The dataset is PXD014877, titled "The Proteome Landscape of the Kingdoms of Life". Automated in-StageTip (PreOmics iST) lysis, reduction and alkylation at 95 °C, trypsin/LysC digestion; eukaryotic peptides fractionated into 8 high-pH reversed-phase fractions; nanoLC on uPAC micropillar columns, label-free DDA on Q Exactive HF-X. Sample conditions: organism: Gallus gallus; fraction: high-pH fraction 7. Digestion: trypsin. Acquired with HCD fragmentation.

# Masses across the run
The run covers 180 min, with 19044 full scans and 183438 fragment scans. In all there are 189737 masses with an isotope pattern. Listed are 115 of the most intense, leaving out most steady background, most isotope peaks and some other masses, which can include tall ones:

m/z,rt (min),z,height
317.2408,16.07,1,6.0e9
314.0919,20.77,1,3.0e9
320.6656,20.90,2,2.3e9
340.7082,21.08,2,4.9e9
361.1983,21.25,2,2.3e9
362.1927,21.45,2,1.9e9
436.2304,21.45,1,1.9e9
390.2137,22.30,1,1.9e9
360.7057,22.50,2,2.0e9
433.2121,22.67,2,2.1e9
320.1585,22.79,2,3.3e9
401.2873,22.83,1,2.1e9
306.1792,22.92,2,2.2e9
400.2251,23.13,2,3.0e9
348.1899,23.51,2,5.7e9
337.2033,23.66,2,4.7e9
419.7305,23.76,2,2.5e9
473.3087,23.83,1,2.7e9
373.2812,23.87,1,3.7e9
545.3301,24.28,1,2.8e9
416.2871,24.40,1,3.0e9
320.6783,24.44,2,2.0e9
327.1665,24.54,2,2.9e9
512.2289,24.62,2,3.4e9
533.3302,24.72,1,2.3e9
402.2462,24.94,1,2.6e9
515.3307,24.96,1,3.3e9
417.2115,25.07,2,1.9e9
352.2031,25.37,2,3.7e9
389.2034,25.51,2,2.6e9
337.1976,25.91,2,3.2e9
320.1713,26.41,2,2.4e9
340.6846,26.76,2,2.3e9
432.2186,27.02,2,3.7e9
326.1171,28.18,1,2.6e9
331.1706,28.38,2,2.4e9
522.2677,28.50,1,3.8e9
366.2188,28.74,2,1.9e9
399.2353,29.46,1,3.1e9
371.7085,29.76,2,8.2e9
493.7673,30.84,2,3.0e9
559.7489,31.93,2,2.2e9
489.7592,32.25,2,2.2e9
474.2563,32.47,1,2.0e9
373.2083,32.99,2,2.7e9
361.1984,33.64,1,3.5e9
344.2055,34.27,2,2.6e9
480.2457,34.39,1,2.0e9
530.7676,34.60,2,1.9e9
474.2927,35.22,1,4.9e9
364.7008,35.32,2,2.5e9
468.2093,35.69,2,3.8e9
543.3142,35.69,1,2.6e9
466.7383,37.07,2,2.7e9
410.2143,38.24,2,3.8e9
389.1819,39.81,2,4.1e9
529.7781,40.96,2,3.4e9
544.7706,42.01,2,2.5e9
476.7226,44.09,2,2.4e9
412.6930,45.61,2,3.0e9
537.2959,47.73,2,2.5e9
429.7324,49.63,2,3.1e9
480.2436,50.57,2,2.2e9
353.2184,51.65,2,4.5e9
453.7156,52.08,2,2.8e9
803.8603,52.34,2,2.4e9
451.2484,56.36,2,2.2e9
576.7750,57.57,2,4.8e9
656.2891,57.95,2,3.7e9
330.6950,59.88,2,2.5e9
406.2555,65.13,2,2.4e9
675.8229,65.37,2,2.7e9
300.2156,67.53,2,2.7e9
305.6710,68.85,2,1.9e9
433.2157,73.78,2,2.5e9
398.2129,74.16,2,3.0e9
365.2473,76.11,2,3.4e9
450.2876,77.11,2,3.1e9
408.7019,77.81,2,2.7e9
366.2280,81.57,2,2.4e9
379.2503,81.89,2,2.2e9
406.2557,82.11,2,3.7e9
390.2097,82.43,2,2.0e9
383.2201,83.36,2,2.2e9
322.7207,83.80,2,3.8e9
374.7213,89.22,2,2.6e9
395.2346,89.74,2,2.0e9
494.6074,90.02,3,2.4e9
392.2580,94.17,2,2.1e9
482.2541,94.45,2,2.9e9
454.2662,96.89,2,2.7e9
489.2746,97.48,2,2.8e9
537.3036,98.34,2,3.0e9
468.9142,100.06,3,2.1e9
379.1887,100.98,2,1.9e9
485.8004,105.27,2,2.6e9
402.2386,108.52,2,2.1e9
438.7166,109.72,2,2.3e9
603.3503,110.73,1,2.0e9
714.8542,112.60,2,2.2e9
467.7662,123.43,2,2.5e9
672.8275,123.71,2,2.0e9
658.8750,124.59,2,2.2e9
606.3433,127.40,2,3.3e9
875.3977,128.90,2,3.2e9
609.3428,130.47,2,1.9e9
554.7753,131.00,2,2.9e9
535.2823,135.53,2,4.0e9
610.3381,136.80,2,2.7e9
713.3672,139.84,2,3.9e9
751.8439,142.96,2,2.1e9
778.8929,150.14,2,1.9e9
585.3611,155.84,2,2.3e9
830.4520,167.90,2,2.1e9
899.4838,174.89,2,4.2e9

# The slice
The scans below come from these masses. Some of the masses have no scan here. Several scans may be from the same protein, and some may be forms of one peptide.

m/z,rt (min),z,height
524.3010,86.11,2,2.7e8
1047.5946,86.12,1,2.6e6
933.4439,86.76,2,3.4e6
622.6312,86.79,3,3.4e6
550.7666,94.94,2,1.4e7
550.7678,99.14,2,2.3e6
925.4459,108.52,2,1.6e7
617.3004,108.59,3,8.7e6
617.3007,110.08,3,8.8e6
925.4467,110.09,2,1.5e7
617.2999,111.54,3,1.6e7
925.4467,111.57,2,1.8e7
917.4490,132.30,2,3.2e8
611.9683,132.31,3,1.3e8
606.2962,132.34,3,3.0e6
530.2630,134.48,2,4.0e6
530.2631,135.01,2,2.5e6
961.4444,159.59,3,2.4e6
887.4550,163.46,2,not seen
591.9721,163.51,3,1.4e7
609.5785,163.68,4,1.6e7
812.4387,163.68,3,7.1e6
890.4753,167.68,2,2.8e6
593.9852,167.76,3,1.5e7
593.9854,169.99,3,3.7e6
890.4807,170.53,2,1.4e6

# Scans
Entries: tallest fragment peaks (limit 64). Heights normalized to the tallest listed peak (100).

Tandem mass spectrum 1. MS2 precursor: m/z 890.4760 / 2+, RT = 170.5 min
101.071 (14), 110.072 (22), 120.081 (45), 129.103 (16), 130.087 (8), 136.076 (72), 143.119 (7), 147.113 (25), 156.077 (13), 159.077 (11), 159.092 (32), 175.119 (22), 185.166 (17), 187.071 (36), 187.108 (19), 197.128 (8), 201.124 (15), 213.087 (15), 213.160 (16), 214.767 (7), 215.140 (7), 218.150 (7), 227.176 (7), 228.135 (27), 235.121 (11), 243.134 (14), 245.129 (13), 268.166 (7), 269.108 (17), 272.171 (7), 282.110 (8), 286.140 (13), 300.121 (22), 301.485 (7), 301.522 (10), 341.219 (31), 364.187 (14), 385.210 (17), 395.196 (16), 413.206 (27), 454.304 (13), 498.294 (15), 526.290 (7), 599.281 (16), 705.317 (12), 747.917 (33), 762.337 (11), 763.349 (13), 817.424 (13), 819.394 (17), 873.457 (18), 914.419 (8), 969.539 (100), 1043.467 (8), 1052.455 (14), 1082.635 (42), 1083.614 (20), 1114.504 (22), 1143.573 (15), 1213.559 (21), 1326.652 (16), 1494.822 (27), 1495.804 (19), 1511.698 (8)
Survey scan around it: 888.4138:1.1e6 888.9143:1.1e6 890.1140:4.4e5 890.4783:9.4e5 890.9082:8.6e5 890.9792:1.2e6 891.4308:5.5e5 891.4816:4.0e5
Fragment matches: 147.113 y(1); 914.419 y(8); 1043.467 y(9); 1114.504 y(10); 1213.559 y(11); 1326.652 y(12); 228.135 b(2); 341.219 b(3); 454.304 b(4); 817.424 b(15)^2; 129.103 y(1)-H2O; 130.087 y(1)-NH3; 110.072 immonium H
Proposed sequence: LNIIIVAEGAIDC(+57.02)HNK (very strong, 99%)

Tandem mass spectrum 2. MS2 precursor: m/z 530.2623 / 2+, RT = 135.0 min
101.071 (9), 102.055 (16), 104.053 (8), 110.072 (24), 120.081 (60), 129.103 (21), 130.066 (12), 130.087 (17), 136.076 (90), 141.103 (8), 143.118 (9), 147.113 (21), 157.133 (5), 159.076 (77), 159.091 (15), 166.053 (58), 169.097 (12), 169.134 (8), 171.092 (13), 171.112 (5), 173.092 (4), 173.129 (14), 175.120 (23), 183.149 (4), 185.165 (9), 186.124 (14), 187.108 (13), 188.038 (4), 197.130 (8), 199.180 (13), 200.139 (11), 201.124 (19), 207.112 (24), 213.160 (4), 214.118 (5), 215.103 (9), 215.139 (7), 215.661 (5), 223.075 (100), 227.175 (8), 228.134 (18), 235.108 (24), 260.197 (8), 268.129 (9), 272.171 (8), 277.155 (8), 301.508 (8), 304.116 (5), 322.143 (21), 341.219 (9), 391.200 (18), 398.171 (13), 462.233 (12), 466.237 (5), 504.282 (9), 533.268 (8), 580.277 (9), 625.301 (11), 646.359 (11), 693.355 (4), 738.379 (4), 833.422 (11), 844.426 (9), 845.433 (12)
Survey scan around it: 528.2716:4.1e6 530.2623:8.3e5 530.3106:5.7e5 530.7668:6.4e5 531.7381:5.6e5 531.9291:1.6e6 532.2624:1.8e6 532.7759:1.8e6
Fragment matches: 166.053 y(1); 223.075 y(2); 322.143 y(3); 235.108 b(2); 398.171 b(3); 625.301 b(5); 738.379 b(6); 102.055 y(1)-CH4SO; 159.076 y(2)-CH4SO; 207.112 a(2); 341.219 LNI internal; 391.200 YLN internal; 462.233 AYLN internal; 504.282 YLNI internal; 104.053 immonium M; 136.076 immonium Y
Proposed sequence: YAYLNIVGM(+15.99) (very strong, 99%)

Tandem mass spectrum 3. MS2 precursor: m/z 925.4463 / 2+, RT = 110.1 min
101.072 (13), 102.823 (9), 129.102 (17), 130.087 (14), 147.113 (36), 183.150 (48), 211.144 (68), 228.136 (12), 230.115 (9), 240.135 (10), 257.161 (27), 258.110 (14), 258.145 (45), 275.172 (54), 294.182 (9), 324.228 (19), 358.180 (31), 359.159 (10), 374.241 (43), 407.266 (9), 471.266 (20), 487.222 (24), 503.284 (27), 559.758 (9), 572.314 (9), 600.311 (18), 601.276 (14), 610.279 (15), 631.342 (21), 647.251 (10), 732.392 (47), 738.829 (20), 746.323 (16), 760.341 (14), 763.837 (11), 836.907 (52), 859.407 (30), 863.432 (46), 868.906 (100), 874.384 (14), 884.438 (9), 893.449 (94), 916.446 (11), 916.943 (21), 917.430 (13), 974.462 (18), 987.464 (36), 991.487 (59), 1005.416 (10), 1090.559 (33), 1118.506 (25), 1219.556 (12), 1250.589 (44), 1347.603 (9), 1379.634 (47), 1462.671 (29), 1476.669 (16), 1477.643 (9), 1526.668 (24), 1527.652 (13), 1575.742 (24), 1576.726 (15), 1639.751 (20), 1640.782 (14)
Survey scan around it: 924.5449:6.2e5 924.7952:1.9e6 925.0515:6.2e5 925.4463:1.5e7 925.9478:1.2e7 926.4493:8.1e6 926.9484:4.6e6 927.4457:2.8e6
Fragment matches: 147.113 y(1); 275.172 y(2); 374.241 y(3); 503.284 y(4); 631.342 y(5); 732.392 y(6); 863.432 y(7); 991.487 y(8); 1090.559 y(9); 1250.589 y(10); 1379.634 y(11); 1526.668 y(12); 763.837 y(12)^2; 1639.751 y(13); 868.906 y(14)^2; 211.144 b(2); 324.228 b(3); 471.266 b(4); 600.311 b(5); 760.341 b(6); 859.407 b(7); 987.464 b(8); 1118.506 b(9); 1219.556 b(10); 1347.603 b(11); 1476.669 b(12); 129.102 y(1)-H2O; 130.087 y(1)-NH3; 257.161 y(2)-H2O; 258.145 y(2)-NH3; 974.462 y(8)-NH3; 1462.671 y(12)-CH4SO; 836.907 y(14)-CH4SO^2; 407.266 b(4)-CH4SO; 183.150 a(2); 572.314 a(5); 893.449 prec-CH4SO^2; 916.446 prec-H2O^2; 916.943 prec-NH3^2; 228.136 VQ internal; 230.115 TQ internal; 258.110 QE internal; 358.180 PLM(+15.99) internal; 359.159 TQE internal; 487.222 PLM(+15.99)E internal; 647.251 PLM(+15.99)EC(+57.02) internal; 746.323 PLM(+15.99)EC(+57.02)V internal; 101.072 immonium Q
Proposed sequence: LPLM(+15.99)EC(+57.02)VQMTQEVQK (very strong, 99%)

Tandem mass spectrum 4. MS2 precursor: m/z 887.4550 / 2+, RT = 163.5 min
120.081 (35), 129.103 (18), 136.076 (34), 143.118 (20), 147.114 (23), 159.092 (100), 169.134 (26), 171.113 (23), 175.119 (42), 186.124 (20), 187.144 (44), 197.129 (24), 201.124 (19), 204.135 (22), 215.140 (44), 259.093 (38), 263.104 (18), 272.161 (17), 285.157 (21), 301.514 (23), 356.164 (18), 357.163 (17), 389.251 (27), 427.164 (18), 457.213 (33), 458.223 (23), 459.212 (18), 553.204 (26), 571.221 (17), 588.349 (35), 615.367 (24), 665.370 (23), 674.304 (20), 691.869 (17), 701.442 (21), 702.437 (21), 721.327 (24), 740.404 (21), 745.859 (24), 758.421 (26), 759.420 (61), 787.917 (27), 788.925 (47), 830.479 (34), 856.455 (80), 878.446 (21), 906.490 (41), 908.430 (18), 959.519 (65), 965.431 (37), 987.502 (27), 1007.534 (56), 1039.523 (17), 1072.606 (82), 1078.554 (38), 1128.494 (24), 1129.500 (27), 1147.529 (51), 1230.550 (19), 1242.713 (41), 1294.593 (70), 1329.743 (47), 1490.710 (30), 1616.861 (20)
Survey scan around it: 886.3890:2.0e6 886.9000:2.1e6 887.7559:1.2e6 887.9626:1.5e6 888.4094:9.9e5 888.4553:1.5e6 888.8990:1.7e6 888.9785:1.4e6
Fragment matches: 147.114 y(1); 204.135 y(2); 389.251 y(3); 588.349 y(5); 830.479 y(7); 959.519 y(8); 1072.606 y(9); 1242.713 y(11); 1329.743 y(12); 665.370 y(12)^2; 758.421 y(13)^2; 259.093 b(2); 129.103 y(1)-H2O; 186.124 y(2)-H2O; 427.164 b(3)-H2O; 571.221 b(5)-H2O; 878.446 prec-H2O^2; 159.092 immonium W
Proposed sequence: EEWSGLLEELAQK(+57.02)GK (strong, 90%)

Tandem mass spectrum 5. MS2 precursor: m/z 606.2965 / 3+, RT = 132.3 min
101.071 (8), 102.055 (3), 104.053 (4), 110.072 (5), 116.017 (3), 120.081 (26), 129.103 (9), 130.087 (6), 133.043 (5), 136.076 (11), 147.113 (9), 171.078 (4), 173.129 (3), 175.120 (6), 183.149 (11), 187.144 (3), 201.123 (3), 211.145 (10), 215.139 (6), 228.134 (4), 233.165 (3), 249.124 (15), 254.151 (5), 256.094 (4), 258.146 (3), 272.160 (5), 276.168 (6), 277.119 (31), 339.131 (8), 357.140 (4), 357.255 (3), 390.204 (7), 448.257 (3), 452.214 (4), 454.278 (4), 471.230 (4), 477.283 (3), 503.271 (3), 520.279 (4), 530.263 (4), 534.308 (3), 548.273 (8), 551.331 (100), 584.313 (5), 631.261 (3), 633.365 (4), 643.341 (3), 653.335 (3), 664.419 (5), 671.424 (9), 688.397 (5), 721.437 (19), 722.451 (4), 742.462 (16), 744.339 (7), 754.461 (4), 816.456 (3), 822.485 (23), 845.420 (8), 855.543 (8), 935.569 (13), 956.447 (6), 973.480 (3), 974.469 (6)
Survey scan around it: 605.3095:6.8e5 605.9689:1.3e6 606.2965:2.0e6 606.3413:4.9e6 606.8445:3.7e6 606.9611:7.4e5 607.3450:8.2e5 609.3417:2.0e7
Fragment matches: 147.113 y(1); 974.469 y(8); 211.145 b(2); 584.313 b(5); 744.339 b(6); 129.103 y(1)-H2O; 130.087 y(1)-NH3; 258.146 y(2)-NH3; 845.420 y(7)-H2O; 956.447 y(8)-H2O; 183.149 a(2); 101.071 immonium Q; 102.055 immonium E; 104.053 immonium M; 133.043 immonium C(cam)
Proposed sequence: LPLMEC(+57.02)VQ(-17.03)MTQEVQK (very weak, 25%); alternatively LPLMEC(+57.02)VQMTQEVQ(-17.03)K (very weak, 5%); alternatively LPLMEC(+57.02)VQMTQ(-17.03)EVQK (very weak, 5%)
The fragments leave the site open.

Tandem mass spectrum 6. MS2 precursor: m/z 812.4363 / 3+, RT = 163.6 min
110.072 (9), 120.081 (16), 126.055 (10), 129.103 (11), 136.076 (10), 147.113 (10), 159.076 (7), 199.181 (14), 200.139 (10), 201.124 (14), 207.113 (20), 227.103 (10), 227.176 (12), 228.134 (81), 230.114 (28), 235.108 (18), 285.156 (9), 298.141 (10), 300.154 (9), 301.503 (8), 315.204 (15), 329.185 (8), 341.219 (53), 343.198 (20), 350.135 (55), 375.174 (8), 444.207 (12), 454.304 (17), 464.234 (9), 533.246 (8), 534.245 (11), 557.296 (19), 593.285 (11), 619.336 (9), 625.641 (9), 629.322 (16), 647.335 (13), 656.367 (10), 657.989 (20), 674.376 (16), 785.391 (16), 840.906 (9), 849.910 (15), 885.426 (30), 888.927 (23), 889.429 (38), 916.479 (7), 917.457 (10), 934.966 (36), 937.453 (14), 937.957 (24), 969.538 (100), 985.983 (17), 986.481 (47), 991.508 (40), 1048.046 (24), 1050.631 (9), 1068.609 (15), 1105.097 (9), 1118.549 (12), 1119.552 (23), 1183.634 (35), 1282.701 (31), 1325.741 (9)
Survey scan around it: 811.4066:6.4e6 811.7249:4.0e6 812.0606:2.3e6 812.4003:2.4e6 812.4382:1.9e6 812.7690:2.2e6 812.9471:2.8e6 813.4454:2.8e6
Compared with scan 1, this peptide measures about 655.35 Da heavier. The peaks in common include scan 1's b(2), b(3), b(4) and y(1).
Fragment matches: 147.113 y(1); 464.234 y(4); 674.376 y(6); 785.391 y(14)^2; 849.910 y(15)^2; 885.426 y(16)^2; 934.966 y(17)^2; 991.508 y(18)^2; 1048.046 y(19)^2; 228.134 b(2); 341.219 b(3); 454.304 b(4); 129.103 y(1)-H2O; 656.367 y(6)-H2O; 840.906 y(15)-H2O^2; 200.139 a(2); 300.154 VAE internal; 110.072 immonium H
Proposed sequence: LNIIIVAEGAIDC(+57.02)HNKPITSEK (strong, 90%)

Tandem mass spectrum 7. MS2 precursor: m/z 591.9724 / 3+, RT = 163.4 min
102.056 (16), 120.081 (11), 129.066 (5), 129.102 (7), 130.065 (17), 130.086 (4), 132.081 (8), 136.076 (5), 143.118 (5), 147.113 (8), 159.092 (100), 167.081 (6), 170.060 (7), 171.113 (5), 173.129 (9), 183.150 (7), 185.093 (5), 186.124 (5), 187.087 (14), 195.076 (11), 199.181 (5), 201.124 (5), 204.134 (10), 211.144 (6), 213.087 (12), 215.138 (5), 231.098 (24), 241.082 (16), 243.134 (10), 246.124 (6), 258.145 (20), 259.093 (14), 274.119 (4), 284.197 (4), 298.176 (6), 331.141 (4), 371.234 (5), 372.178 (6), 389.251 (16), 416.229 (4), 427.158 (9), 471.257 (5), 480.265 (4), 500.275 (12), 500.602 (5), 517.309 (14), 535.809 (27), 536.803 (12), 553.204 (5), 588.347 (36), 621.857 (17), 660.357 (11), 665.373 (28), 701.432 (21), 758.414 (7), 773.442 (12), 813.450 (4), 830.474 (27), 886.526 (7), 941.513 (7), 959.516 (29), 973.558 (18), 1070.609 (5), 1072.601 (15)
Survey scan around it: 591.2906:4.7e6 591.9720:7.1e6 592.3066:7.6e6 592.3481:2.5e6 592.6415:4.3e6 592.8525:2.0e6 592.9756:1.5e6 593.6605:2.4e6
Same neutral mass as scan 4, in a different charge state and at about the same time. The peaks in common include scan 4's y(2), y(3), y(5), y(7), y(8), y(9), y(12)^2 and y(13)^2.
Fragment matches: 147.113 y(1); 204.134 y(2); 389.251 y(3); 517.309 y(4); 588.347 y(5); 701.432 y(6); 830.474 y(7); 959.516 y(8); 480.265 y(8)^2; 1072.601 y(9); 536.803 y(9)^2; 621.857 y(11)^2; 665.373 y(12)^2; 758.414 y(13)^2; 259.093 b(2); 129.102 y(1)-H2O; 130.086 y(1)-NH3; 186.124 y(2)-H2O; 813.450 y(7)-NH3; 941.513 y(8)-H2O; 471.257 y(8)-H2O^2; 241.082 b(2)-H2O; 427.158 b(3)-H2O; 102.056 a(1); 231.098 a(2); 143.118 GL-CO internal; 171.113 GL internal; 215.138 LE-CO internal; 243.134 LE internal; 246.124 WS-CO internal; 258.145 SGL internal; 274.119 WS internal; 284.197 GLL internal; 331.141 WSG internal; 372.178 LEE internal; 159.092 immonium W
Proposed sequence: EEWSGLLEELAQK(+57.02)GK (strong, 90%)

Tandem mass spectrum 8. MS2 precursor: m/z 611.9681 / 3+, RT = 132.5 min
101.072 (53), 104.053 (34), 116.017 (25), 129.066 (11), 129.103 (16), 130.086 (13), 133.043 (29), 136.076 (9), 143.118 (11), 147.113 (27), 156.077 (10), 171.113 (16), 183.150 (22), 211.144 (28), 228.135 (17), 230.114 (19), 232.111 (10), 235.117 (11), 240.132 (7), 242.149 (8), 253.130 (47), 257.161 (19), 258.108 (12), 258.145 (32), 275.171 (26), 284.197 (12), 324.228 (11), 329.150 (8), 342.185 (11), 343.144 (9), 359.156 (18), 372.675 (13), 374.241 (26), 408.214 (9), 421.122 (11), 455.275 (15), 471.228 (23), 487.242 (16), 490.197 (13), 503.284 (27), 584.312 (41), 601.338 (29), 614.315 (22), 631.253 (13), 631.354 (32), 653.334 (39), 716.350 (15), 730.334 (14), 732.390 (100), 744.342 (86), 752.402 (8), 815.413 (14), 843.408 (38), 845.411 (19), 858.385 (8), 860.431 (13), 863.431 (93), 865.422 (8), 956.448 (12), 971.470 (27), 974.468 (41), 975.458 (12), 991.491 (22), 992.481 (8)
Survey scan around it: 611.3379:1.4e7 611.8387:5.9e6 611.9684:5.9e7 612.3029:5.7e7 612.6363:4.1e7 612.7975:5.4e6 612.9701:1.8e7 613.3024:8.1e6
Compared with scan 3, this peptide measures about 16.00 Da lighter. Recurring here: scan 3's b(3), y(1), y(2), y(3), y(4), y(6), y(7) and y(8). Moved by the same mass: that scan's b(5) to 584.312, b(6) to 744.342, b(7) to 843.408, b(8) to 971.470.
Fragment matches: 147.113 y(1); 275.171 y(2); 374.241 y(3); 503.284 y(4); 732.390 y(6); 863.431 y(7); 991.491 y(8); 211.144 b(2); 324.228 b(3); 584.312 b(5); 744.342 b(6); 843.408 b(7); 971.470 b(8); 129.103 y(1)-H2O; 130.086 y(1)-NH3; 257.161 y(2)-H2O; 258.145 y(2)-NH3; 614.315 y(5)-NH3; 845.411 y(7)-H2O; 974.468 y(8)-NH3; 487.242 y(8)-H2O^2; 183.150 a(2); 716.350 a(6); 815.413 a(7); 228.135 VQ internal; 230.114 TQ internal; 258.108 QE internal; 342.185 PLM internal; 359.156 TQE internal; 421.122 MEC(+57.02) internal; 471.228 PLME internal; 490.197 MTQE internal; 101.072 immonium Q; 104.053 immonium M; 133.043 immonium C(cam)
Proposed sequence: LPLMEC(+57.02)VQMTQEVQK (strong, 95%)

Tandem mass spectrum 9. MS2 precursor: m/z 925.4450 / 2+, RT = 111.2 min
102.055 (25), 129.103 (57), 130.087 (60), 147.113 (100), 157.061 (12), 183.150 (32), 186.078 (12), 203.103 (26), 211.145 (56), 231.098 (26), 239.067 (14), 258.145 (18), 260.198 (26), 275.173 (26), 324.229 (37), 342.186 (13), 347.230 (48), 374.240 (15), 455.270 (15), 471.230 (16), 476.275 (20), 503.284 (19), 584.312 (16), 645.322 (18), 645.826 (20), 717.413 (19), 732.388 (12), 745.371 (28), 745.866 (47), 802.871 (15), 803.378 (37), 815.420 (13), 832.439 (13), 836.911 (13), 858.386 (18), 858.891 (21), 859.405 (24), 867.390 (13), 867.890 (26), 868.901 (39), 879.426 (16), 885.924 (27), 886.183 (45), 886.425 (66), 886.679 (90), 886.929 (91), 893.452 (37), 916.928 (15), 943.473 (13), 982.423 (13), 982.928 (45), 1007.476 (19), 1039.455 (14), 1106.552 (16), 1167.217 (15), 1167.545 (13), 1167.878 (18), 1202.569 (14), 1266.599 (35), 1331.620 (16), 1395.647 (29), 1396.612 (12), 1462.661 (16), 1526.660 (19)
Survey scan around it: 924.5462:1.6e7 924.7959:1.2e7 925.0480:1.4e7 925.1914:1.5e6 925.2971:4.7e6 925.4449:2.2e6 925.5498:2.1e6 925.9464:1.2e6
The same precursor as scan 3. A modification may sit on another residue here, which would move the fragments between the two sites. The peaks in common include that scan's b(3), y(1), y(2), y(3), y(4), y(6), y(12) and y(14)^2.
Fragment matches: 147.113 y(1); 275.173 y(2); 374.240 y(3); 503.284 y(4); 732.388 y(6); 879.426 y(7); 1007.476 y(8); 1106.552 y(9); 1526.660 y(12); 868.901 y(14)^2; 211.145 b(2); 324.229 b(3); 455.270 b(4); 584.312 b(5); 129.103 y(1)-H2O; 130.087 y(1)-NH3; 258.145 y(2)-NH3; 1331.620 y(11)-CH4SO; 1462.661 y(12)-CH4SO; 836.911 y(14)-CH4SO^2; 183.150 a(2); 893.452 prec-CH4SO^2; 916.928 prec-NH3^2; 342.186 PLM internal; 471.230 PLME internal; 102.055 immonium E
Proposed sequence: LPLMEC(+57.02)VQM(+15.99)TQEVQK (very strong, 99%)

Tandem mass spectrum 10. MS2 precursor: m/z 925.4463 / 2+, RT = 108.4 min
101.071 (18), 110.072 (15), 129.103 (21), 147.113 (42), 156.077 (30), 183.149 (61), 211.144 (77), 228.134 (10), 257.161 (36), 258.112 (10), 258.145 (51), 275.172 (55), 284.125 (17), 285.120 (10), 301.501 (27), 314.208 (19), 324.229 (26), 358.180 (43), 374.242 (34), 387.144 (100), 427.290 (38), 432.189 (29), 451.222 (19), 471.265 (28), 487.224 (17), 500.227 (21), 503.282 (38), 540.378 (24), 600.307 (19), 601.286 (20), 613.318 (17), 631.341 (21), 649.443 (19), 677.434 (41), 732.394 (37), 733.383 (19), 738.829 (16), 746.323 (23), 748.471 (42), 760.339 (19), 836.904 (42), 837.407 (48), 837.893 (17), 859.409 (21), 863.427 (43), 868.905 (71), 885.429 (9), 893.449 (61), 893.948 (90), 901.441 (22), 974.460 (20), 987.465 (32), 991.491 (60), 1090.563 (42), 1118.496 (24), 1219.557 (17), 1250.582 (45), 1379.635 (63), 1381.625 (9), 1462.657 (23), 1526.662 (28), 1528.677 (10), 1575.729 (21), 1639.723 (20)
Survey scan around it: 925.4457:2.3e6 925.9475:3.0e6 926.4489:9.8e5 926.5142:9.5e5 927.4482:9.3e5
Same precursor as scan 3, but 2 min earlier. Recurring here: scan 3's y(6), y(7), y(8), y(9), y(10), y(11), y(12) and y(14)^2.
Fragment matches: 147.113 y(1); 275.172 y(2); 374.242 y(3); 503.282 y(4); 631.341 y(5); 732.394 y(6); 863.427 y(7); 991.491 y(8); 1090.563 y(9); 1250.582 y(10); 1379.635 y(11); 1526.662 y(12); 868.905 y(14)^2; 211.144 b(2); 324.229 b(3); 471.265 b(4); 600.307 b(5); 760.339 b(6); 859.409 b(7); 987.465 b(8); 1118.496 b(9); 1219.557 b(10); 1575.729 b(13); 129.103 y(1)-H2O; 257.161 y(2)-H2O; 258.145 y(2)-NH3; 974.460 y(8)-NH3; 836.904 y(14)-CH4SO^2; 183.149 a(2); 893.449 prec-CH4SO^2; 228.134 VQ internal; 358.180 PLM(+15.99) internal; 487.224 PLM(+15.99)E internal; 746.323 PLM(+15.99)EC(+57.02)V internal; 101.071 immonium Q; 837.407 y(14)-CH4SO^2 iso1; 893.948 prec-CH4SO^2 iso1
Proposed sequence: LPLM(+15.99)EC(+57.02)VQMTQEVQK (very strong, 99%)

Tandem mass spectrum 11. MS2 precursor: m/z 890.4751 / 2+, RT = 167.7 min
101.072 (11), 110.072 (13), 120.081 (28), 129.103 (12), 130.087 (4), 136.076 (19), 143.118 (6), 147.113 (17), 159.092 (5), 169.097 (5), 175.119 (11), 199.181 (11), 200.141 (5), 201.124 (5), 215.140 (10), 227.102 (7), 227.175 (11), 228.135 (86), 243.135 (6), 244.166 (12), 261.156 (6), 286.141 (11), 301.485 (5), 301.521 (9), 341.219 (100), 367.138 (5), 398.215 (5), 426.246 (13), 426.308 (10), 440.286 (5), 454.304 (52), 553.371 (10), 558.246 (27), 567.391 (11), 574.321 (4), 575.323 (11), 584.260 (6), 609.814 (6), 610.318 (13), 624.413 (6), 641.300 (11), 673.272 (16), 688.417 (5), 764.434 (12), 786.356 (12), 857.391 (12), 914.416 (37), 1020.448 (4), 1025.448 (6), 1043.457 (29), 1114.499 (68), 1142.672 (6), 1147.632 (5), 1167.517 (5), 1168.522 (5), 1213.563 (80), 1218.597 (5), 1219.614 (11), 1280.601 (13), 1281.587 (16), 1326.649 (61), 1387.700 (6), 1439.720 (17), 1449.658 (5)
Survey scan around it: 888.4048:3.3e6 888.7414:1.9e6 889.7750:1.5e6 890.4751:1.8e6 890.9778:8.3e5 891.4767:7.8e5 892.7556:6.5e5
The same precursor as scan 1, but 3 min earlier. Recurring here: scan 1's b(3), b(4), y(1), y(8), y(9), y(10), y(11) and y(12).
Fragment matches: 147.113 y(1); 261.156 y(2); 398.215 y(3); 558.246 y(4); 673.272 y(5); 786.356 y(6); 857.391 y(7); 914.416 y(8); 1043.457 y(9); 1114.499 y(10); 1213.563 y(11); 1326.649 y(12); 1439.720 y(13); 228.135 b(2); 341.219 b(3); 454.304 b(4); 567.391 b(5); 129.103 y(1)-H2O; 130.087 y(1)-NH3; 1025.448 y(9)-H2O; 200.141 a(2); 426.308 a(4); 199.181 II-CO internal; 227.175 II internal; 110.072 immonium H
Proposed sequence: LNIIIVAEGAIDC(+57.02)HNK (very strong, 99%)

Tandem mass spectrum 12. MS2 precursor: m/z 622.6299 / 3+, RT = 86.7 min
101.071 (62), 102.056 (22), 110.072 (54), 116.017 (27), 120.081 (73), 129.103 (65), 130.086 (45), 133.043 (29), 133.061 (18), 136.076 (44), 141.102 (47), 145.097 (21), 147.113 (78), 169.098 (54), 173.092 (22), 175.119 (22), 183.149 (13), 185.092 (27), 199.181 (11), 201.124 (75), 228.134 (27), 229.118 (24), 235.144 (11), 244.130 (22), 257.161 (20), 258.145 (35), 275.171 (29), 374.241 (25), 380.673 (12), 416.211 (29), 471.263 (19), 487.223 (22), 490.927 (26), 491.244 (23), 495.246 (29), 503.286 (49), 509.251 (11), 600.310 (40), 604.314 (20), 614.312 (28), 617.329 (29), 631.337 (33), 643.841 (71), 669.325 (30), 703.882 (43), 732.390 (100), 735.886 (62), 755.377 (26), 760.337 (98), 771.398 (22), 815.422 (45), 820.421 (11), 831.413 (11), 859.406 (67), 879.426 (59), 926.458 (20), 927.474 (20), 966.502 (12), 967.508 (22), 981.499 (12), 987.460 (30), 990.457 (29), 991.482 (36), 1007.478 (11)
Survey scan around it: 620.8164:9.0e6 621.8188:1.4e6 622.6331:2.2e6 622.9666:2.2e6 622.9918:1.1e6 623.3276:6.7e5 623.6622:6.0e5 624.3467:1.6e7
Against scan 3, the neutral mass is about 15.99 Da heavier. Recurring here: scan 3's b(7), b(8), y(1), y(2), y(3), y(4), y(5) and y(6). Shifted by that mass: that scan's y(7) to 879.426, y(8) to 1007.478.
Fragment matches: 147.113 y(1); 275.171 y(2); 374.241 y(3); 503.286 y(4); 631.337 y(5); 732.390 y(6); 879.426 y(7); 1007.478 y(8); 471.263 b(4); 600.310 b(5); 760.337 b(6); 859.406 b(7); 987.460 b(8); 129.103 y(1)-H2O; 130.086 y(1)-NH3; 257.161 y(2)-H2O; 258.145 y(2)-NH3; 614.312 y(5)-NH3; 815.422 y(7)-CH4SO; 990.457 y(8)-NH3; 495.246 y(8)-H2O^2; 183.149 a(2); 831.413 a(7); 487.223 PLM(+15.99)E internal; 101.071 immonium Q; 102.056 immonium E; 133.043 immonium C(cam)
Proposed sequence: LPLM(+15.99)EC(+57.02)VQM(+15.99)TQEVQK (very strong, 98%)

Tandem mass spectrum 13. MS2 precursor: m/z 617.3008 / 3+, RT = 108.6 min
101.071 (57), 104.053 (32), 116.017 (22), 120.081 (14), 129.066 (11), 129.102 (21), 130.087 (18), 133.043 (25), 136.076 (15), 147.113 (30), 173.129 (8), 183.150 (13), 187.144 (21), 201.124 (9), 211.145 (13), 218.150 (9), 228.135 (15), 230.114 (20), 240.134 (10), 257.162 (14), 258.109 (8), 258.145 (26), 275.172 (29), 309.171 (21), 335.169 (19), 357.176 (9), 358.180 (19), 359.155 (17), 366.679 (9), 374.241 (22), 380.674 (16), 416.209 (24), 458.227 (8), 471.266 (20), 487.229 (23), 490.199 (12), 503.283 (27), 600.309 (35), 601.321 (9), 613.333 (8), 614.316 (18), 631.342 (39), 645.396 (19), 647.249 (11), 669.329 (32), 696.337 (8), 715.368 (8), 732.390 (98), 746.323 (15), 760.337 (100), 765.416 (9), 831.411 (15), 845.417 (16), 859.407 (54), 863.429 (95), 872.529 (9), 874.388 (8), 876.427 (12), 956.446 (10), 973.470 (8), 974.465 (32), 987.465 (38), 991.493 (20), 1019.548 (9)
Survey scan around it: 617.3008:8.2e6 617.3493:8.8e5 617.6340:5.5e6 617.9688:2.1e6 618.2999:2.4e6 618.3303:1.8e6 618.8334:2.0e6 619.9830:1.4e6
Same neutral mass as scan 3, in a different charge state. Recurring here: scan 3's y(1), y(2), y(3), y(4), y(5), y(6), y(7) and y(8).
Fragment matches: 147.113 y(1); 275.172 y(2); 374.241 y(3); 503.283 y(4); 631.342 y(5); 732.390 y(6); 863.429 y(7); 991.493 y(8); 211.145 b(2); 471.266 b(4); 600.309 b(5); 760.337 b(6); 859.407 b(7); 987.465 b(8); 129.102 y(1)-H2O; 130.087 y(1)-NH3; 257.162 y(2)-H2O; 258.145 y(2)-NH3; 613.333 y(5)-H2O; 614.316 y(5)-NH3; 715.368 y(6)-NH3; 845.417 y(7)-H2O; 973.470 y(8)-H2O; 974.465 y(8)-NH3; 696.337 b(6)-CH4SO; 183.150 a(2); 831.411 a(7); 228.135 VQ internal; 230.114 TQ internal; 258.109 QE internal; 357.176 QEV internal; 358.180 PLM(+15.99) internal; 359.155 TQE internal; 458.227 TQEV internal; 490.199 MTQE internal; 746.323 PLM(+15.99)EC(+57.02)V internal; 101.071 immonium Q; 104.053 immonium M; 133.043 immonium C(cam)
Proposed sequence: LPLM(+15.99)EC(+57.02)VQMTQEVQK (very strong, 98%)

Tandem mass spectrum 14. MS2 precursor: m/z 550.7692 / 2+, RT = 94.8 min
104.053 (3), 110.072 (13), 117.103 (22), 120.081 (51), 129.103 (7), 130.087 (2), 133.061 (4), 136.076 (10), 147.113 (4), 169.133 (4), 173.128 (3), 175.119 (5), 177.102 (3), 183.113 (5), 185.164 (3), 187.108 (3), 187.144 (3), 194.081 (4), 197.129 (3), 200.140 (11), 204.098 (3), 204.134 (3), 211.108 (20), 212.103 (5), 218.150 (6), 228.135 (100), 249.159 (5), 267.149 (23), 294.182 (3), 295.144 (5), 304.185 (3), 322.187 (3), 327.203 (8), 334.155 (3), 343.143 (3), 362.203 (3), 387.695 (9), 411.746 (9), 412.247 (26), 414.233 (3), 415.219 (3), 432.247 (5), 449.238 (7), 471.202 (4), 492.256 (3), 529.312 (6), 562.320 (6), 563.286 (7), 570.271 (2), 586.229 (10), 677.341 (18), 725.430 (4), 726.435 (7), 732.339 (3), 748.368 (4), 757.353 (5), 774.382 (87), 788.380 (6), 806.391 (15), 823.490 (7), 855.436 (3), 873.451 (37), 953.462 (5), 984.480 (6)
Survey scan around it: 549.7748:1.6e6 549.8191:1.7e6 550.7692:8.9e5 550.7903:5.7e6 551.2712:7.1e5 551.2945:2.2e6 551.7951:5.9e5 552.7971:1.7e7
Fragment matches: 147.113 y(1); 204.134 y(2); 362.203 y(4); 449.238 y(5); 562.320 y(6); 677.341 y(7); 806.391 y(8); 953.462 y(9); 295.144 b(2); 129.103 y(1)-H2O; 130.087 y(1)-NH3; 187.108 y(2)-NH3; 788.380 y(8)-H2O; 267.149 a(2); 120.081 immonium F
Proposed sequence: FFEN(+0.98)LSGTGK (very strong, 98%)

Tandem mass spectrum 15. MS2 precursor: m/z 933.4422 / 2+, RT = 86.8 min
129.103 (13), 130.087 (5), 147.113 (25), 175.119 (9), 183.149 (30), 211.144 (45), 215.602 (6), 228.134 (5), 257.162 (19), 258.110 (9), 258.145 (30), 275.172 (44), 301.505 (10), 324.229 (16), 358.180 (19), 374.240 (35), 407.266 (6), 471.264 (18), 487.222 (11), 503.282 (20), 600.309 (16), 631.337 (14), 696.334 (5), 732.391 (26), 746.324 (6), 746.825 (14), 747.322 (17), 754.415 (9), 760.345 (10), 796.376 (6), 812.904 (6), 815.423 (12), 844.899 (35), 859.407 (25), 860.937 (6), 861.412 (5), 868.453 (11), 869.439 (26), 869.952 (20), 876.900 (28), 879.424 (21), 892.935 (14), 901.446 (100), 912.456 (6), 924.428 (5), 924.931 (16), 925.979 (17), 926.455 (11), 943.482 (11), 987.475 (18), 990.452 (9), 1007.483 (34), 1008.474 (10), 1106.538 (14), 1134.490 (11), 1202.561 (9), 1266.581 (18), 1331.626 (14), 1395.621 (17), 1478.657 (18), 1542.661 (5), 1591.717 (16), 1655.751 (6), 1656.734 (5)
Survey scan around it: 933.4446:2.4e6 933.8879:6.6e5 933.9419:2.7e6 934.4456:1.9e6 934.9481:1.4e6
Same neutral mass as scan 12, at another charge and at about the same time. Recurring here: that scan's y(1), y(2), y(3), y(4), y(5), y(6), y(7) and y(8).
Fragment matches: 147.113 y(1); 275.172 y(2); 374.240 y(3); 503.282 y(4); 631.337 y(5); 732.391 y(6); 879.424 y(7); 1007.483 y(8); 1106.538 y(9); 1266.581 y(10); 1395.621 y(11); 1542.661 y(12); 1655.751 y(13); 876.900 y(14)^2; 211.144 b(2); 324.229 b(3); 471.264 b(4); 600.309 b(5); 760.345 b(6); 859.407 b(7); 987.475 b(8); 1134.490 b(9); 1591.717 b(13); 129.103 y(1)-H2O; 130.087 y(1)-NH3; 257.162 y(2)-H2O; 258.145 y(2)-NH3; 815.423 y(7)-CH4SO; 861.412 y(7)-H2O; 943.482 y(8)-CH4SO; 990.452 y(8)-NH3; 1331.626 y(11)-CH4SO; 1478.657 y(12)-CH4SO; 844.899 y(14)-CH4SO^2; 407.266 b(4)-CH4SO; 696.334 b(6)-CH4SO; 183.149 a(2); 901.446 prec-CH4SO^2; 924.428 prec-H2O^2; 924.931 prec-NH3^2; 228.134 VQ internal; 258.110 QE internal; 358.180 PLM(+15.99) internal; 487.222 PLM(+15.99)E internal; 746.324 PLM(+15.99)EC(+57.02)V internal
Proposed sequence: LPLM(+15.99)EC(+57.02)VQM(+15.99)TQEVQK (very strong, 99%)

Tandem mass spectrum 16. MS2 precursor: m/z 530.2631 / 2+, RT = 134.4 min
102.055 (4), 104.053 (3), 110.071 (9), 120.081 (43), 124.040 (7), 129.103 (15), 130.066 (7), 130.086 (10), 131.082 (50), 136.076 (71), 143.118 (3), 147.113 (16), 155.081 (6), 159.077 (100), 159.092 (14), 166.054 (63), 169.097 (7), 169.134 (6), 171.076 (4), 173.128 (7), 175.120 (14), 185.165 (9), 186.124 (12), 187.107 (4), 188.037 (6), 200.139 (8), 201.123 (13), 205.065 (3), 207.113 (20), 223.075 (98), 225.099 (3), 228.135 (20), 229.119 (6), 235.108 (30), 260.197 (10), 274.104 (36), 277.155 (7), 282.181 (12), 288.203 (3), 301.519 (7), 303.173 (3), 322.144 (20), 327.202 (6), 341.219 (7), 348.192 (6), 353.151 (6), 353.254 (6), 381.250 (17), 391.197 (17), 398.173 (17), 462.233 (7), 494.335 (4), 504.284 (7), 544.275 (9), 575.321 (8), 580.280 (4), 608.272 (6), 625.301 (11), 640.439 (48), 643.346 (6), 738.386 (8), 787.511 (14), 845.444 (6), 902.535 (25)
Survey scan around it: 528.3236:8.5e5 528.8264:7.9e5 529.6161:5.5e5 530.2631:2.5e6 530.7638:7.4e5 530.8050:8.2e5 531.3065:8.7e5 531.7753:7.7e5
Same precursor as scan 2. Shared peaks include that scan's b(2), b(3), b(5), b(6), y(1), y(2) and y(3).
Fragment matches: 166.054 y(1); 223.075 y(2); 322.144 y(3); 235.108 b(2); 398.173 b(3); 625.301 b(5); 738.386 b(6); 102.055 y(1)-CH4SO; 159.077 y(2)-CH4SO; 205.065 y(2)-H2O; 608.272 b(5)-NH3; 207.113 a(2); 327.202 NIV internal; 341.219 LNI internal; 348.192 AYL internal; 391.197 YLN internal; 462.233 AYLN internal; 504.284 YLNI internal; 104.053 immonium M; 136.076 immonium Y
Proposed sequence: YAYLNIVGM(+15.99) (very strong, 99%)

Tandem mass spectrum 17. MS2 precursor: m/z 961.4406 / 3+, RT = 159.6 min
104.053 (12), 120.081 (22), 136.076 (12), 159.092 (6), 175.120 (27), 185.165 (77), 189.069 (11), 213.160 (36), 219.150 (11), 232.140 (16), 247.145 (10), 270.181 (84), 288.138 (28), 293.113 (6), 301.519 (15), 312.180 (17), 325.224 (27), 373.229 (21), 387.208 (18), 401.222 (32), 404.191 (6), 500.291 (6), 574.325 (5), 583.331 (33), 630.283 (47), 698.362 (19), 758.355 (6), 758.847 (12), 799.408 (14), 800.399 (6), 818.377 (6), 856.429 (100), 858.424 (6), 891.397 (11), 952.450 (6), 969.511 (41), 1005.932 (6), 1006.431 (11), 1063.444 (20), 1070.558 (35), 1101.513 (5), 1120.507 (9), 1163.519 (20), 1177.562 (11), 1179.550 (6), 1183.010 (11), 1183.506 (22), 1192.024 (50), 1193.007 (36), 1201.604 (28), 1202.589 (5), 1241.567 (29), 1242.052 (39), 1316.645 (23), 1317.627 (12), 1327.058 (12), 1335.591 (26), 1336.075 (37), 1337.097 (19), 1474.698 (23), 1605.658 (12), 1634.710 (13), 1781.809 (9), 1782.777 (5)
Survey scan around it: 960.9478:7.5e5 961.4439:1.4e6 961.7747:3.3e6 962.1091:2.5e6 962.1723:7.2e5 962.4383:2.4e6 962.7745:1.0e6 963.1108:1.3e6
Fragment matches: 175.120 y(1); 312.180 y(2); 583.331 y(5); 698.362 y(6); 799.408 y(7); 856.429 y(8); 969.511 y(9); 1070.558 y(10); 1201.604 y(11); 1316.645 y(12); 1474.698 y(14); 1634.710 y(15); 1781.809 y(16); 891.397 y(16)^2; 1005.932 y(18)^2; 1063.444 y(19)^2; 1163.519 y(21)^2; 1192.024 y(22)^2; 1241.567 y(23)^2; 1335.591 y(25)^2; 213.160 b(2); 270.181 b(3); 401.222 b(4); 500.291 b(5); 1101.513 b(11); 1183.010 y(22)-H2O^2; 1183.506 y(22)-NH3^2; 1327.058 y(25)-NH3^2; 185.165 a(2); 373.229 a(4); 189.069 GM internal; 288.138 VGM internal; 387.208 VGMV internal; 104.053 immonium M; 120.081 immonium F; 1006.431 y(18)^2 iso1
Proposed sequence: IVGMVGSIDNDFC(+57.02)GTDMTIGTDSALHR (very strong, 99%)

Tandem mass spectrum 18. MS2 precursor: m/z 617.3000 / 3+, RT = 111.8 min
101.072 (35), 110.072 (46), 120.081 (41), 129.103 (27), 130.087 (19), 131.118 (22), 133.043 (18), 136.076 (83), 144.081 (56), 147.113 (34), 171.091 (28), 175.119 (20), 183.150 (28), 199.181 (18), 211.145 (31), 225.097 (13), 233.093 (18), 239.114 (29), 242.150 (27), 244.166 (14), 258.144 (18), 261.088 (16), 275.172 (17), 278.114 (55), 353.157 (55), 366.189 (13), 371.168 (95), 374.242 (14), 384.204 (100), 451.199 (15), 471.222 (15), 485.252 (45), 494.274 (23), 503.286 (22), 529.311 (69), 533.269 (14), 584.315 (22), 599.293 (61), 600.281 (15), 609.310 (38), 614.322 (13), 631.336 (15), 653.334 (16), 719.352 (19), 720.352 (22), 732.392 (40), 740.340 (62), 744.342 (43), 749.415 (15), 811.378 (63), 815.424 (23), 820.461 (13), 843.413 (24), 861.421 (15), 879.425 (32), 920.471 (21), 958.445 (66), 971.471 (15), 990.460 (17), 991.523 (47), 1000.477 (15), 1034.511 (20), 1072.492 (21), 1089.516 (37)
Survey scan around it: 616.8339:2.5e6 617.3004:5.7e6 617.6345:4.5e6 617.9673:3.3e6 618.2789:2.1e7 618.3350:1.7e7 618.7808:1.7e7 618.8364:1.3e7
Same neutral mass as scan 3, in a different charge state, but 2 min later. A modification may sit on another residue here, which would move the fragments between the two sites. Shared peaks include scan 3's b(2), y(1), y(2), y(3), y(4), y(5) and y(6).
Fragment matches: 147.113 y(1); 275.172 y(2); 374.242 y(3); 503.286 y(4); 631.336 y(5); 732.392 y(6); 879.425 y(7); 211.145 b(2); 584.315 b(5); 744.342 b(6); 843.413 b(7); 971.471 b(8); 129.103 y(1)-H2O; 130.087 y(1)-NH3; 258.144 y(2)-NH3; 614.322 y(5)-NH3; 815.424 y(7)-CH4SO; 861.421 y(7)-H2O; 990.460 y(8)-NH3; 1089.516 y(9)-NH3; 811.378 y(13)-H2O^2; 183.150 a(2); 101.072 immonium Q; 133.043 immonium C(cam)
Proposed sequence: LPLMEC(+57.02)VQM(+15.99)TQEVQK (very strong, 99%)
Likely interfering peptide: YNFAMDVYGR (2+), giving 175.119 y(1); 278.114 b(2); 494.274 y(4); 740.340 y(6); 958.445 y(8); 1072.492 y(9)

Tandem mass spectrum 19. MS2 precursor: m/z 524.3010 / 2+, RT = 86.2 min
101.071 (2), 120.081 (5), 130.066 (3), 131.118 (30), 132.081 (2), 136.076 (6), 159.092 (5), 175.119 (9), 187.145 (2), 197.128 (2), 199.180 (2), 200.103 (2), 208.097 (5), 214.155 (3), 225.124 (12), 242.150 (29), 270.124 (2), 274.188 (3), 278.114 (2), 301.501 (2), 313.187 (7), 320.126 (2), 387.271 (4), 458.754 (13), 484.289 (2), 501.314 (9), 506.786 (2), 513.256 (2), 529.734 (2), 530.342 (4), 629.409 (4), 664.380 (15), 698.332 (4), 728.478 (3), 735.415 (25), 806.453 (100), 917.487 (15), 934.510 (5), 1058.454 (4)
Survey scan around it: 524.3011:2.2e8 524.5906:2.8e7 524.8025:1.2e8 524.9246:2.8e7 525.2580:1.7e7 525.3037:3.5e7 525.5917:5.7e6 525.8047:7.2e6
Fragment matches: 175.119 y(1); 274.188 y(2); 387.271 y(3); 501.314 y(4); 664.380 y(5); 735.415 y(6); 806.453 y(7); 934.510 y(8); 242.150 b(2); 313.187 b(3); 484.289 y(4)-NH3; 917.487 y(8)-NH3; 225.124 b(2)-NH3; 214.155 a(2); 200.103 QA internal; 278.114 YN internal; 101.071 immonium Q; 136.076 immonium Y
Proposed sequence: LQAAYNLVR (very strong, 99%)

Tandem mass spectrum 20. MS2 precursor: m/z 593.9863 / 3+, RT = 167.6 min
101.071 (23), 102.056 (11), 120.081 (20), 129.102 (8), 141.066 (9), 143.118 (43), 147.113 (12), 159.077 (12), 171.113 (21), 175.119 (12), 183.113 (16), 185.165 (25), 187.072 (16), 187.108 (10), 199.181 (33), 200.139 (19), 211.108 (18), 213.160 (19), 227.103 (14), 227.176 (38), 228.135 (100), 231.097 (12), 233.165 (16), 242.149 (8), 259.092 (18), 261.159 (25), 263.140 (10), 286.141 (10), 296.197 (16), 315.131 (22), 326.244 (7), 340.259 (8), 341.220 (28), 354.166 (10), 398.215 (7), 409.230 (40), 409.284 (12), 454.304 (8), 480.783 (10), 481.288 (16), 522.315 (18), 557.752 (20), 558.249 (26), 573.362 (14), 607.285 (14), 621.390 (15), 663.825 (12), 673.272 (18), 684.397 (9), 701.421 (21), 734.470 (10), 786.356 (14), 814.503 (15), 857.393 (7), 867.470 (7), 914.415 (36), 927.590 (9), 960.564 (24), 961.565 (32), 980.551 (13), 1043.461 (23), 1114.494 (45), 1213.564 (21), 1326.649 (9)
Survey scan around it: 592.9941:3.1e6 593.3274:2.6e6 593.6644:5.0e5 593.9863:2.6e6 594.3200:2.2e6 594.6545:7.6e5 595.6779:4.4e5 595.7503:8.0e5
The same neutral mass as scan 1, in a different charge state, but 3 min earlier. Recurring here: that scan's b(3), b(4), y(1), y(8), y(9), y(10), y(11) and y(12).
Fragment matches: 147.113 y(1); 261.159 y(2); 398.215 y(3); 558.249 y(4); 673.272 y(5); 786.356 y(6); 857.393 y(7); 914.415 y(8); 1043.461 y(9); 1114.494 y(10); 557.752 y(10)^2; 1213.564 y(11); 607.285 y(11)^2; 1326.649 y(12); 663.825 y(12)^2; 228.135 b(2); 341.220 b(3); 454.304 b(4); 129.102 y(1)-H2O; 211.108 b(2)-NH3; 200.139 a(2); 242.149 GAI internal; 326.244 IIV internal; 340.259 III internal; 102.056 immonium E
Proposed sequence: LNIIIVAEGAIDC(+57.02)HNK (very strong, 99%)

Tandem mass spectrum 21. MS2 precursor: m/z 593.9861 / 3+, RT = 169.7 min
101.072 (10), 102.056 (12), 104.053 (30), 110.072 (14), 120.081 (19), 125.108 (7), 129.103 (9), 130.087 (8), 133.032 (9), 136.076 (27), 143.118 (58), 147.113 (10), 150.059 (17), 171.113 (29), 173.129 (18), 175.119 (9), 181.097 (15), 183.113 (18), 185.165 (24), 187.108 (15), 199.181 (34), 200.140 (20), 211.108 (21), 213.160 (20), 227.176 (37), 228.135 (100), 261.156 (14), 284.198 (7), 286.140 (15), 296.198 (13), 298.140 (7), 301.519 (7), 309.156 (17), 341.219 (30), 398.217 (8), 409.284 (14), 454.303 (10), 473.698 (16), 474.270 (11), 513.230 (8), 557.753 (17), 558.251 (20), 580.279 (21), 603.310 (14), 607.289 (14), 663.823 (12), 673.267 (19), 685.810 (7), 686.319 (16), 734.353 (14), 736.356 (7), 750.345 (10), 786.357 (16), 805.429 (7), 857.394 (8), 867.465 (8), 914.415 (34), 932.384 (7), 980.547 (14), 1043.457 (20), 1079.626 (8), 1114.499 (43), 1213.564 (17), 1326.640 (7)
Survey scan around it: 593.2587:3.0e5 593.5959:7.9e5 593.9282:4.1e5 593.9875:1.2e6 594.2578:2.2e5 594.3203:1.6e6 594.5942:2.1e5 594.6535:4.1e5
Same precursor as scan 20, but 2 min later. Recurring here: that scan's y(8), y(9), y(10), y(10)^2, y(11), y(11)^2, y(12) and y(12)^2.
Fragment matches: 147.113 y(1); 261.156 y(2); 398.217 y(3); 558.251 y(4); 673.267 y(5); 786.357 y(6); 857.394 y(7); 914.415 y(8); 1043.457 y(9); 1114.499 y(10); 557.753 y(10)^2; 1213.564 y(11); 607.289 y(11)^2; 1326.640 y(12); 663.823 y(12)^2; 228.135 b(2); 341.219 b(3); 454.303 b(4); 129.103 y(1)-H2O; 130.087 y(1)-NH3; 513.230 y(9)-H2O^2; 211.108 b(2)-NH3; 200.140 a(2); 143.118 VA-CO internal; 171.113 VA internal; 185.165 IV-CO internal; 199.181 II-CO internal; 213.160 IV internal; 227.176 II internal; 284.198 IVA internal; 102.056 immonium E; 110.072 immonium H
Proposed sequence: LNIIIVAEGAIDC(+57.02)HNK (very strong, 99%)

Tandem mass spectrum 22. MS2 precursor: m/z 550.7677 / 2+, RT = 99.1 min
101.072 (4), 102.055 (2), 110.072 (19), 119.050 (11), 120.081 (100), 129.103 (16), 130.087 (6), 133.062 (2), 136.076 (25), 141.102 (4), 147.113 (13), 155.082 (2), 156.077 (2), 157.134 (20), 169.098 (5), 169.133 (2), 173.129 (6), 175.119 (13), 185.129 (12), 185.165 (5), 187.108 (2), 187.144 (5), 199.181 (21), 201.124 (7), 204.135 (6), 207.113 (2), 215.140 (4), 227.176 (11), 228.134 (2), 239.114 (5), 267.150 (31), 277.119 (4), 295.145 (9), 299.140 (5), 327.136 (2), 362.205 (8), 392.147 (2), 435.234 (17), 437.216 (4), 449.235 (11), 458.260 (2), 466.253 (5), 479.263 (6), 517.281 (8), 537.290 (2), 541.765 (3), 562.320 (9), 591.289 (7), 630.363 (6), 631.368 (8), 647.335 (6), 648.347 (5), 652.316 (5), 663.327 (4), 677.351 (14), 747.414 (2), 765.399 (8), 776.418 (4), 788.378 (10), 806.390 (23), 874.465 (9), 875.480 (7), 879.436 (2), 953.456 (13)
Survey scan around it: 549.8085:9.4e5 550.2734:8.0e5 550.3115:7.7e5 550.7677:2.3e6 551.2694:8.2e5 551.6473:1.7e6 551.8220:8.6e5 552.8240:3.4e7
Same precursor as scan 14, but 4 min later. Shared peaks include scan 14's y(1), y(2), y(4), y(5), y(6), y(7), y(8) and y(9).
Fragment matches: 147.113 y(1); 204.135 y(2); 362.205 y(4); 449.235 y(5); 562.320 y(6); 677.351 y(7); 806.390 y(8); 953.456 y(9); 295.145 b(2); 129.103 y(1)-H2O; 130.087 y(1)-NH3; 187.108 y(2)-NH3; 788.378 y(8)-H2O; 267.150 a(2); 541.765 prec-H2O^2; 173.129 LS-CO internal; 201.124 LS internal; 277.119 FE internal; 392.147 FEN(+0.98) internal; 102.055 immonium E; 120.081 immonium F
Proposed sequence: FFEN(+0.98)LSGTGK (very strong, 99%)

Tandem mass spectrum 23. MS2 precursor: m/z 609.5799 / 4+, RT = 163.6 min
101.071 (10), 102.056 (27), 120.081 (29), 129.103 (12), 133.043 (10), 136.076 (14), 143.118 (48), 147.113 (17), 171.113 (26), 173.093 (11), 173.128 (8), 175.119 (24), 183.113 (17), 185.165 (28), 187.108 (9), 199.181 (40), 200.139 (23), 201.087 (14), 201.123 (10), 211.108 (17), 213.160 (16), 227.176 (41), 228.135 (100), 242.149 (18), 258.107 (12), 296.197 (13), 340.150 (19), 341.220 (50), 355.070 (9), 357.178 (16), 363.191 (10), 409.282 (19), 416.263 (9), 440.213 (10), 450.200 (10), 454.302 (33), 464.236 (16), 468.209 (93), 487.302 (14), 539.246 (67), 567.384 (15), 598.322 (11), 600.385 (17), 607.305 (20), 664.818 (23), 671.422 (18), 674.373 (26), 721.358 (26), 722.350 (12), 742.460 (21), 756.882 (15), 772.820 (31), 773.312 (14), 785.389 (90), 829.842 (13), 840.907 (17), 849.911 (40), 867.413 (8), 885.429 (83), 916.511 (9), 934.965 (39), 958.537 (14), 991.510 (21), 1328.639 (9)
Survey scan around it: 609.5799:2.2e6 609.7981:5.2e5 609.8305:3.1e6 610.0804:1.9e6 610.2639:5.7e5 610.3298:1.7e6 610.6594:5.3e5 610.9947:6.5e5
Same neutral mass as scan 6, in a different charge state and at about the same time. The peaks in common include that scan's y(1), y(4), y(6), y(14)^2, y(15)^2, y(16)^2, y(17)^2 and y(18)^2.
Fragment matches: 147.113 y(1); 363.191 y(3); 464.236 y(4); 674.373 y(6); 916.511 y(8); 607.305 y(10)^2; 1328.639 y(11); 664.818 y(11)^2; 721.358 y(12)^2; 756.882 y(13)^2; 785.389 y(14)^2; 849.911 y(15)^2; 885.429 y(16)^2; 934.965 y(17)^2; 991.510 y(18)^2; 228.135 b(2); 341.220 b(3); 454.302 b(4); 567.384 b(5); 129.103 y(1)-H2O; 173.093 y(3)-H2O^2; 840.907 y(15)-H2O^2; 211.108 b(2)-NH3; 200.139 a(2); 143.118 VA-CO internal; 171.113 VA internal; 185.165 IV-CO internal; 199.181 II-CO internal; 201.087 AE internal; 213.160 IV internal; 227.176 II internal; 242.149 GAI internal; 258.107 AEG internal; 357.178 VAEG internal; 102.056 immonium E; 133.043 immonium C(cam)
Proposed sequence: LNIIIVAEGAIDC(+57.02)HNKPITSEK (very strong, 99%)

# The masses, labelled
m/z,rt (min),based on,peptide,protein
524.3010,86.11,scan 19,LQAAYNLVR,PFKP
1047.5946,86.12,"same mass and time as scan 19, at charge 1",LQAAYNLVR,PFKP
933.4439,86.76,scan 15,LPLM(+15.99)EC(+57.02)VQM(+15.99)TQEVQK,PFKP
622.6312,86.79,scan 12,LPLM(+15.99)EC(+57.02)VQM(+15.99)TQEVQK,PFKP
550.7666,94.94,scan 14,FFEN(+0.98)LSGTGK,PFKP
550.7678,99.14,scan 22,FFEN(+0.98)LSGTGK,PFKP
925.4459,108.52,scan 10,LPLM(+15.99)EC(+57.02)VQMTQEVQK,PFKP
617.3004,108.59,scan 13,LPLM(+15.99)EC(+57.02)VQMTQEVQK,PFKP
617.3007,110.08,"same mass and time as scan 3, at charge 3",LPLM(+15.99)EC(+57.02)VQMTQEVQK,PFKP
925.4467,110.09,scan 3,LPLM(+15.99)EC(+57.02)VQMTQEVQK,PFKP
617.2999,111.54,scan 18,LPLMEC(+57.02)VQM(+15.99)TQEVQK,PFKP
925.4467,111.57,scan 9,LPLMEC(+57.02)VQM(+15.99)TQEVQK,PFKP
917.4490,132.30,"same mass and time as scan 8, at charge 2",LPLMEC(+57.02)VQMTQEVQK,PFKP
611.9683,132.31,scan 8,LPLMEC(+57.02)VQMTQEVQK,PFKP
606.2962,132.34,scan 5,LPLMEC(+57.02)VQ(-17.03)MTQEVQK (only a guess),"PFKP, if the peptide is right"
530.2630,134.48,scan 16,YAYLNIVGM(+15.99),PFKP
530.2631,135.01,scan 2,YAYLNIVGM(+15.99),PFKP
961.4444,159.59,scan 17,IVGMVGSIDNDFC(+57.02)GTDMTIGTDSALHR,PFKP
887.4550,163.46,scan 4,EEWSGLLEELAQK(+57.02)GK,PFKP
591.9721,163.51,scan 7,EEWSGLLEELAQK(+57.02)GK,PFKP
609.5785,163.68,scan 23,LNIIIVAEGAIDC(+57.02)HNKPITSEK,PFKP
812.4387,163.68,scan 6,LNIIIVAEGAIDC(+57.02)HNKPITSEK,PFKP
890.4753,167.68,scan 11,LNIIIVAEGAIDC(+57.02)HNK,PFKP
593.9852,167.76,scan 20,LNIIIVAEGAIDC(+57.02)HNK,PFKP
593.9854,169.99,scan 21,LNIIIVAEGAIDC(+57.02)HNK,PFKP
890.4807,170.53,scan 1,LNIIIVAEGAIDC(+57.02)HNK,PFKP

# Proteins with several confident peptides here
- Scans 1, 2, 3, 4, 6, 7, 8, 9, 10, 11, 12, 13, 14, 15, 16, 17, 18, 19, 20, 21, 22 and 23: 8 peptides of ATP-dependent 6-phosphofructokinase (PFKP, A0A8V0XHN0). These scans cover residues 7-16, 99-107, 130-144, 153-184, 257-278 and 346-360 of its 835 residues. Scan 5 may belong here too.